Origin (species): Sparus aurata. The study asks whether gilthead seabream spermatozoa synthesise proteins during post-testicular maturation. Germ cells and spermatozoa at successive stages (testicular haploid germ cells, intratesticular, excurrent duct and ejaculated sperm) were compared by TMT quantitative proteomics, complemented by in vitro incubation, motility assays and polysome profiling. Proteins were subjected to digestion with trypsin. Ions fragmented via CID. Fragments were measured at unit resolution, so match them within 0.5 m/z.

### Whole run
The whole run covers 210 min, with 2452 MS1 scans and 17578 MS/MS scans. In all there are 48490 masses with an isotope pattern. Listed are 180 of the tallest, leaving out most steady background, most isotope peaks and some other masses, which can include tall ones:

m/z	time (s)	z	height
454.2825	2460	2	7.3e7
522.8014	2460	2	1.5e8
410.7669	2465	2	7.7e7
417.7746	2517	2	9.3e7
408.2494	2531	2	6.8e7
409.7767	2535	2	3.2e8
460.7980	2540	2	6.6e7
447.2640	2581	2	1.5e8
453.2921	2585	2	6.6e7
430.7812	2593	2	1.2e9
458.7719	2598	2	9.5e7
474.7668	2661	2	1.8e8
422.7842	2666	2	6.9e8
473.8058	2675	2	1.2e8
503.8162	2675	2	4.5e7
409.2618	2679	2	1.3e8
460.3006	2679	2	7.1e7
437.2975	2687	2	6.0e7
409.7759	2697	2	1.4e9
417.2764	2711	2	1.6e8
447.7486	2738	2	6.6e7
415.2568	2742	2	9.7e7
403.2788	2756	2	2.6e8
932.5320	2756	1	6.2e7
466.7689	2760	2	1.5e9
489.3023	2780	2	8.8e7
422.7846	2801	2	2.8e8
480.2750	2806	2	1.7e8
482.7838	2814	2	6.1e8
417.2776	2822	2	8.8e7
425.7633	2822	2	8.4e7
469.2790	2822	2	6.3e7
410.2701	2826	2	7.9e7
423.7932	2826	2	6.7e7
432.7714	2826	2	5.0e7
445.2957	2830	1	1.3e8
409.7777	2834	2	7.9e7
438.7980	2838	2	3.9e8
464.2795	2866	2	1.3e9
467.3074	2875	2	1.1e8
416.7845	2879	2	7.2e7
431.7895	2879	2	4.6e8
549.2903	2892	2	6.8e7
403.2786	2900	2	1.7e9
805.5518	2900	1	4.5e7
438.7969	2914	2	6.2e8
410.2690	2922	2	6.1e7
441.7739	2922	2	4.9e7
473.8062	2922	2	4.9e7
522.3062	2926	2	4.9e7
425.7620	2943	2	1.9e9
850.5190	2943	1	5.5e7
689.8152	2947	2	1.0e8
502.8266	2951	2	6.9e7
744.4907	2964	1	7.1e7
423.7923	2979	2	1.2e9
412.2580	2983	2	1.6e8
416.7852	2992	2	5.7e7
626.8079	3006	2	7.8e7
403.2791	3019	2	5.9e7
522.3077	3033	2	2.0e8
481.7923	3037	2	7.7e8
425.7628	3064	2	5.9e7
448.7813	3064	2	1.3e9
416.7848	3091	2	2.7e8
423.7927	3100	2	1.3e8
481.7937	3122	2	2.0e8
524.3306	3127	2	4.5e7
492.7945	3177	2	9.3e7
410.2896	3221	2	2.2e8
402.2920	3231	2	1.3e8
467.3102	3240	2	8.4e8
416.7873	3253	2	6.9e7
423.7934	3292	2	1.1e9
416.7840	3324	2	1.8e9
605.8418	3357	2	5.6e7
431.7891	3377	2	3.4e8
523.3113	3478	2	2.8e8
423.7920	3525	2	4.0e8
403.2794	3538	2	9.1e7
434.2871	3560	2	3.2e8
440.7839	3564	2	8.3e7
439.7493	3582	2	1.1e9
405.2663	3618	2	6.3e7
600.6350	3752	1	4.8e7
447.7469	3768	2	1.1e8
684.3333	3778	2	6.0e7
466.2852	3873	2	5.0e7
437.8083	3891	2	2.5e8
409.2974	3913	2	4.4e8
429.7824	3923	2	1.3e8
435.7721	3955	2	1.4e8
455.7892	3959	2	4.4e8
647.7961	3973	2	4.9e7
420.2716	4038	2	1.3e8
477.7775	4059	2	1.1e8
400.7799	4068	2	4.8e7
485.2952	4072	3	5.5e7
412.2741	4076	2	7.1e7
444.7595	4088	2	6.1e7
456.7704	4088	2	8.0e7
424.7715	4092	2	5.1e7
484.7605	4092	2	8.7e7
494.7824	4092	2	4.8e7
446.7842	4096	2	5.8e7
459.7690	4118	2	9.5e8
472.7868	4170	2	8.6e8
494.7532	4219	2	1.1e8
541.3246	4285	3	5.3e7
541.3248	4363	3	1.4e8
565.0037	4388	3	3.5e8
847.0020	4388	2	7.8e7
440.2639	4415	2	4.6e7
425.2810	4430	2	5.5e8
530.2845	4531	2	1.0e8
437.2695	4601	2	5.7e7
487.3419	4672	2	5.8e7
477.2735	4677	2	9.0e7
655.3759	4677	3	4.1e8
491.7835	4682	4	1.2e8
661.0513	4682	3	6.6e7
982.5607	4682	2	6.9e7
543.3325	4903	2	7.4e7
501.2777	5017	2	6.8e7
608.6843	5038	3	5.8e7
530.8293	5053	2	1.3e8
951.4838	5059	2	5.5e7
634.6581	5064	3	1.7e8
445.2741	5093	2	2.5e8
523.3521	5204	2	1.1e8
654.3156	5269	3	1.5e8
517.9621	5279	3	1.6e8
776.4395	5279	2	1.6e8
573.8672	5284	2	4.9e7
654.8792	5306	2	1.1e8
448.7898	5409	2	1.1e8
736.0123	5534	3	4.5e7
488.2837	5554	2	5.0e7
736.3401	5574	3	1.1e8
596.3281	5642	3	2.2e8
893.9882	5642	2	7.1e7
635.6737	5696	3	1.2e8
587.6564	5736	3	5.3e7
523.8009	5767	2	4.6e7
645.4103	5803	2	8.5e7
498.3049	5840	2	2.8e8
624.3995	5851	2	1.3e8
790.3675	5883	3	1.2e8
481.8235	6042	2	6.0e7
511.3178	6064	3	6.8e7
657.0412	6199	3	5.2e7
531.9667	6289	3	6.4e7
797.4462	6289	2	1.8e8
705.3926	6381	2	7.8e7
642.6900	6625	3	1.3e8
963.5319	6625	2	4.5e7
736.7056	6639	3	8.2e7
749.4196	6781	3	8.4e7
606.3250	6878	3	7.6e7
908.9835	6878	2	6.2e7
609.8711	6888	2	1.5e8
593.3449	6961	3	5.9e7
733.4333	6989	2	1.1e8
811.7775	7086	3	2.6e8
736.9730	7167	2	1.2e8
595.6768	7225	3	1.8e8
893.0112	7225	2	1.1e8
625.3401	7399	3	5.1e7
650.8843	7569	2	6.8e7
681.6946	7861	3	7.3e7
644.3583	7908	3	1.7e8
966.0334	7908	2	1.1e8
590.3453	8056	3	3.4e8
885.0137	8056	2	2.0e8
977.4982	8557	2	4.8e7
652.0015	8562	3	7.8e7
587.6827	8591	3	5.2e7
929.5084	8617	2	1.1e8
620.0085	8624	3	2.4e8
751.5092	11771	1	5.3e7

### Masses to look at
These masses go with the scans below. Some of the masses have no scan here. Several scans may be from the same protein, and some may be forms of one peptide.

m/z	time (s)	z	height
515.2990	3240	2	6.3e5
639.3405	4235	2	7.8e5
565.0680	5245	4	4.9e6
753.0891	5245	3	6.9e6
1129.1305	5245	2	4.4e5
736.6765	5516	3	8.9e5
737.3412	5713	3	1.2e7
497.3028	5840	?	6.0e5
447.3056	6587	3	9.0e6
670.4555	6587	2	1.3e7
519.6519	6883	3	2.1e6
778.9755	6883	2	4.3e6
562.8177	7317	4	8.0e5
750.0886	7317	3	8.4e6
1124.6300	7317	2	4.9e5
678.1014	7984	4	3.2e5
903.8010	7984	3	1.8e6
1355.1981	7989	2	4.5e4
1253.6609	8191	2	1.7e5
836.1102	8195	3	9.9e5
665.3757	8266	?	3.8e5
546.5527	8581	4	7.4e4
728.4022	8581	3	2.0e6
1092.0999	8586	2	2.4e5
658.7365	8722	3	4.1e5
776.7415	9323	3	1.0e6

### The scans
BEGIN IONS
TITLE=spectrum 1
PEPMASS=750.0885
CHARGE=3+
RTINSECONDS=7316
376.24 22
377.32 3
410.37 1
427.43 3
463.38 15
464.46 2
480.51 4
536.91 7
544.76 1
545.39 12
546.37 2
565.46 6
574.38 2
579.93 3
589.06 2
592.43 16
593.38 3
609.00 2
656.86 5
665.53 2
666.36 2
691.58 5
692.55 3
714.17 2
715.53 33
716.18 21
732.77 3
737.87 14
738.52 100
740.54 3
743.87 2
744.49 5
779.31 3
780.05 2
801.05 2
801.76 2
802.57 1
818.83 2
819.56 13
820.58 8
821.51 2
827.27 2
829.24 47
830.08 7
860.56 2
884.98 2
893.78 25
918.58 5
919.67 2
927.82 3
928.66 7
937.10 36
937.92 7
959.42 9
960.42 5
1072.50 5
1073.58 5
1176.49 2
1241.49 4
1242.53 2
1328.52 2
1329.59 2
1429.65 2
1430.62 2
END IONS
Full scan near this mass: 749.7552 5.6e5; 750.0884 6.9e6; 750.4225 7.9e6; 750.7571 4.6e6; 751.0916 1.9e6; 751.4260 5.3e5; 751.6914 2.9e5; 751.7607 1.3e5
Top hit: (tmt)-DSIPFAVIGSNVQVESK(tmt), probability 99%
Fragment ions: 829.24 = b14²⁺, 937.10 = b16²⁺, 715.53 = b12²⁺, 893.78 = b15²⁺, 376.24 = y1, 592.43 = y3, 463.38 = y2, 819.56 = y5, 545.39 = b3, 959.42 = b7, 820.58 = y5+i, 536.91 = b8²⁺, 565.46 = b9²⁺, 691.58 = y4, 960.42 = b7+i, 918.58 = y6, 593.38 = y3+i, 692.55 = y4+i, 377.32 = y1+i, 579.93 = y9-H2O²⁺, 574.38 = y3-H2O, 609.00 = b10²⁺, 860.56 = b6, 464.46 = y2+i, 546.37 = b3+i, 919.67 = y6+i

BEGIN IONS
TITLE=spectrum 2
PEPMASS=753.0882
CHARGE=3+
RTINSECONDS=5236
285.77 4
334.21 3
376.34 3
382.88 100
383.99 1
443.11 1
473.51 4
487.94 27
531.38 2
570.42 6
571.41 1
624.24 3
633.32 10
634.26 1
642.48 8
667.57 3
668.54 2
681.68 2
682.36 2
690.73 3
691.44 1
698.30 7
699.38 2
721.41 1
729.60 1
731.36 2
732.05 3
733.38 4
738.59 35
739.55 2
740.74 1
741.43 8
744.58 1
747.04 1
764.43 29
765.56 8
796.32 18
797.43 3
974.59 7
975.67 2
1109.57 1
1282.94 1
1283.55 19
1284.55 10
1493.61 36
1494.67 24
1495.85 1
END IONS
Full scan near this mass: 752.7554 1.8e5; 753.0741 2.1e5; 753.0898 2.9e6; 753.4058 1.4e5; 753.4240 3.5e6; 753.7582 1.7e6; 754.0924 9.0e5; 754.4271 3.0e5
Top hit: (tmt)-VNPQQPTDSSPIPPPPK(tmt), probability 99%
Fragment ions: 382.88 = y5²⁺, 1493.61 = b12, 738.59 = b12-H2O²⁺, 764.43 = y5, 487.94 = y7²⁺, 1494.67 = b12+i, 1283.55 = b10, 796.32 = b5 or b13²⁺, 633.32 = b10-H2O²⁺, 1284.55 = b10+i, 642.48 = b10²⁺, 765.56 = y5+i, 974.59 = y7, 570.42 = y3, 473.51 = y2, 285.77 = y3²⁺, 667.57 = y4, 690.73 = b11²⁺, 334.21 = y4²⁺, 376.34 = y1, 975.67 = y7+i, 731.36 = y12²⁺, 571.41 = y3+i, 1109.57 = b8

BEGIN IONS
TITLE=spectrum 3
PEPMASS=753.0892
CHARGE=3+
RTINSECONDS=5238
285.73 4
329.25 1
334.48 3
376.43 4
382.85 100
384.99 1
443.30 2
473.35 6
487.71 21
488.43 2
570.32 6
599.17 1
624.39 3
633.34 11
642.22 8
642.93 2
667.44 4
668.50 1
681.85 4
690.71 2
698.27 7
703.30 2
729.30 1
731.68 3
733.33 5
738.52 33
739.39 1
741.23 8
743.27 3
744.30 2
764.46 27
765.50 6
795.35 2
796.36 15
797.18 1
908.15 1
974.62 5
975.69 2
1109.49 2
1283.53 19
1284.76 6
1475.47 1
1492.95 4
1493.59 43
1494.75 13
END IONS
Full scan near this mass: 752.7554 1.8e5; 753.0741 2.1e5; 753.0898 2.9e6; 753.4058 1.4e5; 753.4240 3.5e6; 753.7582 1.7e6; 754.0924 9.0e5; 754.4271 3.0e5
Same precursor as scan 2 and at about the same time. The peaks in common include scan 2's y3, y3²⁺, y4, y5, y5²⁺, y7, y7²⁺ and y12²⁺.
Top hit: (tmt)-VNPQQPTDSSPIPPPPK(tmt), probability 99%
Fragment ions: 382.85 = y5²⁺, 1493.59 = b12, 738.52 = b12-H2O²⁺, 764.46 = y5, 487.71 = y7²⁺, 1283.53 = b10, 796.36 = b5 or b13²⁺, 1494.75 = b12+i, 633.34 = b10-H2O²⁺, 642.22 = b10²⁺, 473.35 = y2, 765.50 = y5+i, 570.32 = y3, 974.62 = y7, 376.43 = y1, 681.85 = b11-H2O²⁺, 285.73 = y3²⁺, 667.44 = y4, 731.68 = y12²⁺, 975.69 = y7+i, 690.71 = b11²⁺, 443.30 = b2, 1109.49 = b8, 329.25 = b1

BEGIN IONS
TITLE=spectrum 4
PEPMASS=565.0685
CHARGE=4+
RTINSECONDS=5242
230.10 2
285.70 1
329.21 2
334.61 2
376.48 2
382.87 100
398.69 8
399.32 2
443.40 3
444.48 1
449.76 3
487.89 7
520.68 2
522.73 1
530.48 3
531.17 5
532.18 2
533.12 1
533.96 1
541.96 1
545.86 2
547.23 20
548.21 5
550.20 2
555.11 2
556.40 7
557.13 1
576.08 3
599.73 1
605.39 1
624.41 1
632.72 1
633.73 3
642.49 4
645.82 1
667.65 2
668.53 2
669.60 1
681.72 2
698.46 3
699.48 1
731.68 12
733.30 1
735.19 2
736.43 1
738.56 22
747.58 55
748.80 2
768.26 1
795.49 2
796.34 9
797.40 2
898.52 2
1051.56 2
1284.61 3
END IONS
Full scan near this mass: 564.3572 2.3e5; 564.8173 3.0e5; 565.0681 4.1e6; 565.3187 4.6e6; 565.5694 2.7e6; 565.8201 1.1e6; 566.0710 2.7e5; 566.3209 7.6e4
The same neutral mass as scan 3, in a different charge state and at about the same time. The peaks in common include scan 3's b1, b2, b10²⁺, y4, y5²⁺, y7²⁺ and y12²⁺.
Top hit: (tmt)-VNPQQPTDSSPIPPPPK(tmt), probability 99%
Fragment ions: 382.87 = y5²⁺, 747.58 = b12²⁺, 738.56 = b12-H2O²⁺, 547.23 = b8-NH3²⁺, 731.68 = y12²⁺, 796.34 = b13²⁺ or b5, 487.89 = y7²⁺, 642.49 = b10²⁺, 443.40 = b2, 668.53 = b4, 329.21 = b1, 667.65 = y4, 669.60 = b4+i

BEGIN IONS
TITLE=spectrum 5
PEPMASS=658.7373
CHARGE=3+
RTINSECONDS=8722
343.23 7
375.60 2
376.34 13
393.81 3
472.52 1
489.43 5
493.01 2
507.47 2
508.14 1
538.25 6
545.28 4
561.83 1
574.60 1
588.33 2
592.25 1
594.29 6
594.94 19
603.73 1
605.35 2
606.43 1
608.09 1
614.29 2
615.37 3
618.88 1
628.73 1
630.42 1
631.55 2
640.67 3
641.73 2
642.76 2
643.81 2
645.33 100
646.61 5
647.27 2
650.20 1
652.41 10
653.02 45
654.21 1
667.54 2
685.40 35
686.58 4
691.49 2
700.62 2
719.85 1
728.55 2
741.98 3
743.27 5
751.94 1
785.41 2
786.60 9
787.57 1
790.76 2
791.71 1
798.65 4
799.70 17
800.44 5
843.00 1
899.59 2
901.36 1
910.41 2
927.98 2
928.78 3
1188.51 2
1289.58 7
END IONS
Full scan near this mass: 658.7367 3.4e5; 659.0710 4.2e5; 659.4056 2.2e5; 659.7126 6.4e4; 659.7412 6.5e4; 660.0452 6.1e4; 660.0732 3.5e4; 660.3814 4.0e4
Top hit: (tmt)-GTALGVAEFLTPVLK(tmt), probability 99%
Fragment ions: 645.33 = b11²⁺, 653.02 = parent-H2O³⁺, 685.40 = y4, 594.94 = b10²⁺, 799.70 = b7, 376.34 = y1, 786.60 = y5, 343.23 = y4²⁺, 538.25 = b9²⁺, 489.43 = y2, 686.58 = y4+i, 928.78 = b8, 393.81 = y5²⁺, 667.54 = y4-H2O, 787.57 = y5+i

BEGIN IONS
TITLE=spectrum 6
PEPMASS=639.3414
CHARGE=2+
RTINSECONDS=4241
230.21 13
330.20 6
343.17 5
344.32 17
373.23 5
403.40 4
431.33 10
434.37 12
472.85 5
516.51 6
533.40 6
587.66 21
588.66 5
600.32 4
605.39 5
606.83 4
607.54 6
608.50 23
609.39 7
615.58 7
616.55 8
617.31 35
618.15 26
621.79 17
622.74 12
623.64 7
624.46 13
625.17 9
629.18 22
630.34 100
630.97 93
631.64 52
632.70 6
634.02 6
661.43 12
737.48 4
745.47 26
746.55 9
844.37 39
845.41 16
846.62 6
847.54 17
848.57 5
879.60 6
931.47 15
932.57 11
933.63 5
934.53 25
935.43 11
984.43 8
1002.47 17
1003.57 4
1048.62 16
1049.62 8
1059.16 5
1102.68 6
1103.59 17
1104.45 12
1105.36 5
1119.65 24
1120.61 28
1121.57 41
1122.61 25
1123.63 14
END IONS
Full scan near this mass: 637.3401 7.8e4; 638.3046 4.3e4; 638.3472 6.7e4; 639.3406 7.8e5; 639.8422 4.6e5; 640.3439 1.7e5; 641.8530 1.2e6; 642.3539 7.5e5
Top hit: (tmt)-NSWQVSATR, probability 99%
Fragment ions: 630.34 = parent-H2O²⁺, 844.37 = b5, 617.31 = b3, 745.47 = b4, 934.53 = y8, 344.32 = b1, 1103.59 = b8, 847.54 = y7, 1002.47 = b7, 845.41 = b5+i, 931.47 = b6, 661.43 = y6, 1104.45 = b8+i, 434.37 = y4, 935.43 = y8+i, 932.57 = b6+i, 431.33 = b2, 746.55 = b4+i, 984.43 = b7-H2O, 533.40 = y5, 330.20 = y3-NH3, 848.57 = y7+i, 403.40 = a2, 1003.57 = b7+i, 600.32 = b3-NH3

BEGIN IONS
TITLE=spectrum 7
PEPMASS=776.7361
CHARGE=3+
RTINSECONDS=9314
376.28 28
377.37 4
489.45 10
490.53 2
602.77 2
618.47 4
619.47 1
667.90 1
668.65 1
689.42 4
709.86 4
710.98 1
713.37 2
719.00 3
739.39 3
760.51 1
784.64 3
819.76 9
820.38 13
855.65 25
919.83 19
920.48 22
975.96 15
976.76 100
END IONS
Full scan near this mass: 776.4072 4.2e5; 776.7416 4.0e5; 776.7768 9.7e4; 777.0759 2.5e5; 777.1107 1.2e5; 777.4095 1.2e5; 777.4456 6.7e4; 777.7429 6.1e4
Top hit: (tmt)-NATN(deam)VEQAFMTMAAEIK(tmt), probability 35%; else (tmt)-N(deam)ATNVEQAFMTMAAEIK(tmt), probability 30%; else (tmt)-NATNVEQ(deam)AFMTMAAEIK(tmt), probability 10%; else (tmt)-NATNVEQAFMTMAAEIK(tmt) with an M+1 precursor, probability 5%
Fragment ions under the best match: 976.76 = b16²⁺, 376.28 = y1, 855.65 = b14²⁺, 920.48 = b15²⁺, 820.38 = b13²⁺, 489.45 = y2, 377.37 = y1+i, 618.47 = y3, 689.42 = y4, 490.53 = y2+i, 619.47 = y3+i, 760.51 = y5

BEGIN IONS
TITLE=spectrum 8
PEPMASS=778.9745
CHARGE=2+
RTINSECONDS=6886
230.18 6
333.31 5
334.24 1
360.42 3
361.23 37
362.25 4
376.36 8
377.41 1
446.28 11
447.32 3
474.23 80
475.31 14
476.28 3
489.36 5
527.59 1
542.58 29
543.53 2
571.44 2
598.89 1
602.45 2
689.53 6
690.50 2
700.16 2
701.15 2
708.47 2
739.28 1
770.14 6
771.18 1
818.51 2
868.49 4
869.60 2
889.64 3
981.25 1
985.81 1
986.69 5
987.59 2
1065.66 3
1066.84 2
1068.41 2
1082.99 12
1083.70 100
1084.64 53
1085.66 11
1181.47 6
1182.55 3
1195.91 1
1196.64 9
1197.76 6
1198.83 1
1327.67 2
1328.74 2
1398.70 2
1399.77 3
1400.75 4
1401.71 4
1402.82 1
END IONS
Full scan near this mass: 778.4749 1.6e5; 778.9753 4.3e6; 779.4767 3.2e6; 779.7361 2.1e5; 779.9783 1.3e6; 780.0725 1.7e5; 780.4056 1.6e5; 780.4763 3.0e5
Top hit: (tmt)-MIPPAESLLK(tmt), probability 99%
Fragment ions: 1083.70 = y8, 474.23 = b2, 1084.64 = y8+i, 361.23 = b1, 542.58 = y8²⁺, 475.31 = b2+i, 446.28 = a2, 1196.64 = y9, 376.36 = y1, 689.53 = y4, 770.14 = parent-H2O²⁺, 1197.76 = y9+i, 986.69 = y7, 489.36 = y2, 333.31 = a1, 362.25 = b1+i, 868.49 = b6, 1065.66 = y8-H2O, 889.64 = y6, 987.59 = y7+i, 690.50 = y4+i, 869.60 = b6+i, 1066.84 = y8-H2O+i, 602.45 = y3, 377.41 = y1+i

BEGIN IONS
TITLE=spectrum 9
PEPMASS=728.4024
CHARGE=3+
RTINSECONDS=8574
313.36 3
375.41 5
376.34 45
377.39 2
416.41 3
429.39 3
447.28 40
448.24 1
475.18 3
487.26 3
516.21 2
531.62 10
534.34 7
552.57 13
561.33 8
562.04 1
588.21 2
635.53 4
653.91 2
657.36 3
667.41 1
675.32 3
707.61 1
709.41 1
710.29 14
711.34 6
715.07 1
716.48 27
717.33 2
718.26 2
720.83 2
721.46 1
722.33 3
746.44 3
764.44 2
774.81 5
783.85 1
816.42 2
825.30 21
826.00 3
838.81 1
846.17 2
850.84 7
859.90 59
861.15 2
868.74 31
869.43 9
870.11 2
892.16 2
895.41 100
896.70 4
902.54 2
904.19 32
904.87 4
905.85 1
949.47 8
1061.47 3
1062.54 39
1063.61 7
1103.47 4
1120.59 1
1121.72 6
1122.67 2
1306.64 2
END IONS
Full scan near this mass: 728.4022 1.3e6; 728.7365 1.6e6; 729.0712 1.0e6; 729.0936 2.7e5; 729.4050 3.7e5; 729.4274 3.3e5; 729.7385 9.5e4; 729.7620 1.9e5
Top hit: (tmt)-EFADSLGIPFLETSAK(tmt), probability 99%
Fragment ions: 895.41 = b15-H2O²⁺, 859.90 = b14-H2O²⁺, 376.34 = y1, 447.28 = y2, 1062.54 = b8, 904.19 = b15²⁺ or y15-H2O²⁺, 868.74 = b14²⁺, 825.30 = b13²⁺, 710.29 = b11²⁺, 552.57 = y8-H2O²⁺, 531.62 = b8²⁺, 561.33 = y8²⁺, 949.47 = b7, 1063.61 = b8+i, 534.34 = y3, 1121.72 = y8, 774.81 = b12²⁺, 635.53 = y4, 429.39 = y2-H2O, 764.44 = y5, 653.91 = b10²⁺, 1122.67 = y8+i, 377.39 = y1+i, 1306.64 = b10, 448.24 = y2+i

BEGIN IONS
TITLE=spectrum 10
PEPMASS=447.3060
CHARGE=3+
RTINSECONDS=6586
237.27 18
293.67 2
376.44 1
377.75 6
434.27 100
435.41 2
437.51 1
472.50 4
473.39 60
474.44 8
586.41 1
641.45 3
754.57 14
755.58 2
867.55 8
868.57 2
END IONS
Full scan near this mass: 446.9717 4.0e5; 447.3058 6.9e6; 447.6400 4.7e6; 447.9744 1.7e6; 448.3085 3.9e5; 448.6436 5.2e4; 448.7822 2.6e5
Top hit: (ac)-LQLK(tmt)IPK(tmt), probability 99%
Fragment ions: 434.27 = b5²⁺, 473.39 = y2, 237.27 = y2²⁺, 754.57 = b4, 867.55 = b5, 474.44 = y2+i, 377.75 = b4²⁺, 472.50 = y4²⁺, 868.57 = b5+i, 755.58 = b4+i, 293.67 = y3²⁺, 376.44 = y1, 586.41 = y3

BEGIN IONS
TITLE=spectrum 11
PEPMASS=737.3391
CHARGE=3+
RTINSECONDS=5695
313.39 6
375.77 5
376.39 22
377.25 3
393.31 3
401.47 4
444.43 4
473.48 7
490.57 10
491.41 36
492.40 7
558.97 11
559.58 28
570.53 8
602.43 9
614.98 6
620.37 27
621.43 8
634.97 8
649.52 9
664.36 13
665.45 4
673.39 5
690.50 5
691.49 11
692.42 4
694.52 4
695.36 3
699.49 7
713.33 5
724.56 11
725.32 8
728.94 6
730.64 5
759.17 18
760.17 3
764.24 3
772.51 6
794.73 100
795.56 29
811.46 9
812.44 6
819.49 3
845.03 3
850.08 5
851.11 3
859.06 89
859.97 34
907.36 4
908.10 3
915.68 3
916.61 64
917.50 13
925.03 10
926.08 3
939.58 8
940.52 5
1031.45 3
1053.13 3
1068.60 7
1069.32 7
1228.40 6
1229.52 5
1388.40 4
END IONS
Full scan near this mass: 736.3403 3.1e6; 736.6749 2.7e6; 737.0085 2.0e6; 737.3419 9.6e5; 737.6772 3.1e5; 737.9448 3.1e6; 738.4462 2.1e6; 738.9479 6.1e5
Top hit: (tmt)-TDC(cam)Q(deam)M(ox)VSSDFTADEK(tmt) with an M+1 precursor, probability 40%; else (tmt)-TDC(cam)QM(ox)VSSDFTADEK(tmt) with an M+2 precursor, probability 15%
Fragment ions under the best match: 491.41 = b6²⁺, 620.37 = y3, 376.39 = y1, 664.36 = y10²⁺, 691.49 = y4, 602.43 = y3-H2O, 621.43 = y3+i, 939.58 = y6, 1068.60 = b7, 614.98 = y9²⁺, 940.52 = y6+i, 673.39 = y4-H2O, 692.42 = y4+i, 377.25 = y1+i

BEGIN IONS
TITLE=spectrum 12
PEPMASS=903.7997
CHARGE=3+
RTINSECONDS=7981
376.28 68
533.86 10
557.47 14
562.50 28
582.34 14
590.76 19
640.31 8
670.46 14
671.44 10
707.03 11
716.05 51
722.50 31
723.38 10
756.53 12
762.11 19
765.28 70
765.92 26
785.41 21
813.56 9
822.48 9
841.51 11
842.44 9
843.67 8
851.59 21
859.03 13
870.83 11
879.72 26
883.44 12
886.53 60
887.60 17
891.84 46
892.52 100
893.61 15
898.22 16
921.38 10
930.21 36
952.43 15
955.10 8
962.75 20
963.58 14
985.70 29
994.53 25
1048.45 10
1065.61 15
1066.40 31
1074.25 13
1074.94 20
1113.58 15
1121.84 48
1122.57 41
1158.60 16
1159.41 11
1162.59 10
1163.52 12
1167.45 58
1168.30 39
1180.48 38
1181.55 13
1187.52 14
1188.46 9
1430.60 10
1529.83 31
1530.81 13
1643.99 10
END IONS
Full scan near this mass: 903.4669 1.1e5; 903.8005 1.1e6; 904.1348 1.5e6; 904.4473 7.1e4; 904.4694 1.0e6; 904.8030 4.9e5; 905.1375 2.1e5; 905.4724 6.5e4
Top hit: (tmt)-LTIIDTPGFGDAVNNTEC(cam)WK(tmt), probability 99%
Fragment ions: 765.28 = b13²⁺, 376.28 = y1, 886.53 = b6, 1167.45 = b19²⁺, 716.05 = b12²⁺, 1180.48 = y7, 930.21 = b16²⁺, 722.50 = y3, 1066.40 = y6, 1529.83 = b13, 985.70 = b17-H2O²⁺, 562.50 = y2, 879.72 = b15²⁺, 994.53 = b17²⁺, 785.41 = b5, 851.59 = y4, 1074.94 = b18²⁺, 590.76 = y7²⁺, 762.11 = y11²⁺, 887.60 = b6+i, 1158.60 = b19-H2O²⁺, 952.43 = y5, 1065.61 = b18-H2O²⁺, 557.47 = b3, 1187.52 = b9, 670.46 = b4, 1530.81 = b13+i, 1181.55 = y7+i, 756.53 = b13-H2O²⁺, 1163.52 = y7-NH3, 707.03 = b12-H2O²⁺, 1048.45 = y6-H2O, 533.86 = y6²⁺, 1643.99 = b14, 1162.59 = y7-H2O, 723.38 = y3+i, 1430.60 = b12, 1188.46 = b9+i, 822.48 = b14²⁺, 813.56 = b14-H2O²⁺, 640.31 = y8²⁺

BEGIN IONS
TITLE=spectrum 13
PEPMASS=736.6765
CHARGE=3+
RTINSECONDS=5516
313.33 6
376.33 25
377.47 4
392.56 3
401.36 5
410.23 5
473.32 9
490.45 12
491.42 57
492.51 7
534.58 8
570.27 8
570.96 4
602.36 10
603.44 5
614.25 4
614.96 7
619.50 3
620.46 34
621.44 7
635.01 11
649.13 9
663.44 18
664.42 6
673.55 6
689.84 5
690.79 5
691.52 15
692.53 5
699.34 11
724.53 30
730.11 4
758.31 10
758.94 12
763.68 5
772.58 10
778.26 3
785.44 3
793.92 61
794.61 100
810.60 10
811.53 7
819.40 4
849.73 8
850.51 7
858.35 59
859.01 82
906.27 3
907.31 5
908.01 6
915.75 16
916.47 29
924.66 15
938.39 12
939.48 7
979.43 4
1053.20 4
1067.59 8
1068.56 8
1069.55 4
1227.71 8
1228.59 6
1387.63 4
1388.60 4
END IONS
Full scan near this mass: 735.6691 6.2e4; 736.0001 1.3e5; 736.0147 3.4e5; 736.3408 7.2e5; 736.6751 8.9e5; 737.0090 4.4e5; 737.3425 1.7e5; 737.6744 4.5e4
Top hit: (tmt)-TDC(cam)QM(ox)VSSDFTADEK(tmt), probability 75%; else (tmt)-TDC(cam)QM(ox)VSSDFTAEDK(tmt), probability 10%
Fragment ions under the best match: 794.61 = b12²⁺, 620.46 = y3, 376.33 = y1, 691.52 = y4, 602.36 = y3-H2O, 534.58 = b7²⁺, 1067.59 = b7, 614.96 = y9²⁺, 621.44 = y3+i, 673.55 = y4-H2O, 908.01 = b14-H2O²⁺, 692.53 = y4+i, 377.47 = y1+i

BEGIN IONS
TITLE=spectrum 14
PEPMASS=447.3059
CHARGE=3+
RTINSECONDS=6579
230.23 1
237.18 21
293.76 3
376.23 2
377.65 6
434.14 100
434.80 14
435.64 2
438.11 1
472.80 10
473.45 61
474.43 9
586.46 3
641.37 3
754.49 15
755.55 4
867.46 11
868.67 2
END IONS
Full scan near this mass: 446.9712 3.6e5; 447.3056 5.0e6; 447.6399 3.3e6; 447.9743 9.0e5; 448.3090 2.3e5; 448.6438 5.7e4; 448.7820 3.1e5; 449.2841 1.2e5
Same precursor as scan 10 and at about the same time. The peaks in common include scan 10's b5, b5²⁺, y1, y2, y2²⁺, y3, y3²⁺ and y4²⁺.
Top hit: (ac)-LQLK(tmt)IPK(tmt), probability 99%
Fragment ions: 434.14 = b5²⁺, 473.45 = y2, 237.18 = y2²⁺, 754.49 = b4, 867.46 = b5, 472.80 = y4²⁺, 474.43 = y2+i, 377.65 = b4²⁺, 755.55 = b4+i, 586.46 = y3, 293.76 = y3²⁺, 376.23 = y1

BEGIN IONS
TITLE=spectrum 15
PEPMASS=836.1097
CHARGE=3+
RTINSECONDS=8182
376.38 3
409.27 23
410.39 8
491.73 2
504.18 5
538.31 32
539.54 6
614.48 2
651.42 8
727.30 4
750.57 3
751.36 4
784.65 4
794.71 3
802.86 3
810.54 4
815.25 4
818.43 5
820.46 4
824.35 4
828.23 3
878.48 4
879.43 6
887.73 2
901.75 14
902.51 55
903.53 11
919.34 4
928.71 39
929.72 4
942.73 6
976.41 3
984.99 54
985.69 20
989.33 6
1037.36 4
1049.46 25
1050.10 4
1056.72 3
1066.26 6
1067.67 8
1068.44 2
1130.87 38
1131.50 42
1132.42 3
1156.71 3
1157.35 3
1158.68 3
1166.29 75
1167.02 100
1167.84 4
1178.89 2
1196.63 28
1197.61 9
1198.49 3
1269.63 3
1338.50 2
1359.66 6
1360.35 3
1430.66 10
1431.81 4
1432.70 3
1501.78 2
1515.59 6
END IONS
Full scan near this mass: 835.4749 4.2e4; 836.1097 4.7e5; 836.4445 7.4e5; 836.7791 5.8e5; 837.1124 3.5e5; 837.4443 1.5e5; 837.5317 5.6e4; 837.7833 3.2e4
Top hit: (tmt)-TEEVTIPSTELAQQVIEYAR, probability 90%
Fragment ions: 1167.02 = b19²⁺, 902.51 = b6, 984.99 = b16²⁺, 1131.50 = b18²⁺, 928.71 = b15²⁺, 538.31 = y4, 1049.46 = b17²⁺, 409.27 = y3, 903.53 = b6+i, 410.39 = y3+i, 651.42 = y5, 878.48 = y7, 802.86 = y14²⁺, 750.57 = y6

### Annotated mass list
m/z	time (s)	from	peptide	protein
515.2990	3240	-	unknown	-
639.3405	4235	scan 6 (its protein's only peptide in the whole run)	(tmt)-NSWQVSATR	hydin (rests on one peptide)
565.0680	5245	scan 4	(tmt)-VNPQQPTDSSPIPPPPK(tmt)	DNALI1
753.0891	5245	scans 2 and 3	(tmt)-VNPQQPTDSSPIPPPPK(tmt)	DNALI1
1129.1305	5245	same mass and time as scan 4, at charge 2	(tmt)-VNPQQPTDSSPIPPPPK(tmt)	DNALI1
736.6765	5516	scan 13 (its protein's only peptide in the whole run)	(tmt)-TDC(cam)QM(ox)VSSDFTADEK(tmt) (uncertain)	cyth4b, if the peptide is right (rests on one peptide)
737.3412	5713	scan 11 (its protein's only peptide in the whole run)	(tmt)-TDC(cam)Q(deam)M(ox)VSSDFTADEK(tmt) with an M+1 precursor (only a guess)	cyth4b, if the peptide is right (rests on one peptide)
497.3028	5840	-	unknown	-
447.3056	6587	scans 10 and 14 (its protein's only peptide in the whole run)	(ac)-LQLK(tmt)IPK(tmt)	DDX41 (rests on one peptide)
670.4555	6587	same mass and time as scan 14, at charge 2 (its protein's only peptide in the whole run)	(ac)-LQLK(tmt)IPK(tmt)	DDX41 (rests on one peptide)
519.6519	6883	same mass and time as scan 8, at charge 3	(tmt)-MIPPAESLLK(tmt)	DNALI1
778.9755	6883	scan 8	(tmt)-MIPPAESLLK(tmt)	DNALI1
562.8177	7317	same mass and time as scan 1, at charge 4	(tmt)-DSIPFAVIGSNVQVESK(tmt)	Septin 4a (A0A671X8T6)
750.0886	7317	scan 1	(tmt)-DSIPFAVIGSNVQVESK(tmt)	Septin 4a (A0A671X8T6)
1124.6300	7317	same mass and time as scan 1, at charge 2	(tmt)-DSIPFAVIGSNVQVESK(tmt)	Septin 4a (A0A671X8T6)
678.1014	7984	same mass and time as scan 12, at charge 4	(tmt)-LTIIDTPGFGDAVNNTEC(cam)WK(tmt)	Septin 4a (A0A671X8T6)
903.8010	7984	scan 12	(tmt)-LTIIDTPGFGDAVNNTEC(cam)WK(tmt)	Septin 4a (A0A671X8T6)
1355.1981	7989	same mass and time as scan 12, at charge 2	(tmt)-LTIIDTPGFGDAVNNTEC(cam)WK(tmt)	Septin 4a (A0A671X8T6)
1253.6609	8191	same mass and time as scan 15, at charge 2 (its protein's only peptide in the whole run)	(tmt)-TEEVTIPSTELAQQVIEYAR	PSMD8 (rests on one peptide)
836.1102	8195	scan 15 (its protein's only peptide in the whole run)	(tmt)-TEEVTIPSTELAQQVIEYAR	PSMD8 (rests on one peptide)
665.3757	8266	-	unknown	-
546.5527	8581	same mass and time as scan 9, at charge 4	(tmt)-EFADSLGIPFLETSAK(tmt)	RAB1A, member RAS oncogene family b (A0A671UK56)
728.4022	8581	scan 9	(tmt)-EFADSLGIPFLETSAK(tmt)	RAB1A, member RAS oncogene family b (A0A671UK56)
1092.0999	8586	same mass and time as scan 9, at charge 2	(tmt)-EFADSLGIPFLETSAK(tmt)	RAB1A, member RAS oncogene family b (A0A671UK56)
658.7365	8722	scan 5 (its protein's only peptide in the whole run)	(tmt)-GTALGVAEFLTPVLK(tmt)	ATG3 (rests on one peptide)
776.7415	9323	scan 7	(tmt)-NATN(deam)VEQAFMTMAAEIK(tmt) (modification uncertain)	RAB1A, member RAS oncogene family b (A0A671UK56)

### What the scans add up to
- Scans 1 and 12: 2 peptides of Septin 4a (LOC115594052, A0A671X8T6). These scans cover residues 262-281 and 398-414 of its 563 residues.
- Scans 2, 3, 4 and 8: 2 peptides of Axonemal dynein light intermediate polypeptide 1 (DNALI1, A0A671WG23). These scans cover residues 1-10 and 33-49 of its 290 residues.
- Scans 7 and 9: 2 peptides of RAB1A, member RAS oncogene family b (LOC115596778, A0A671UK56). These scans cover residues 159-191 of its 224 residues.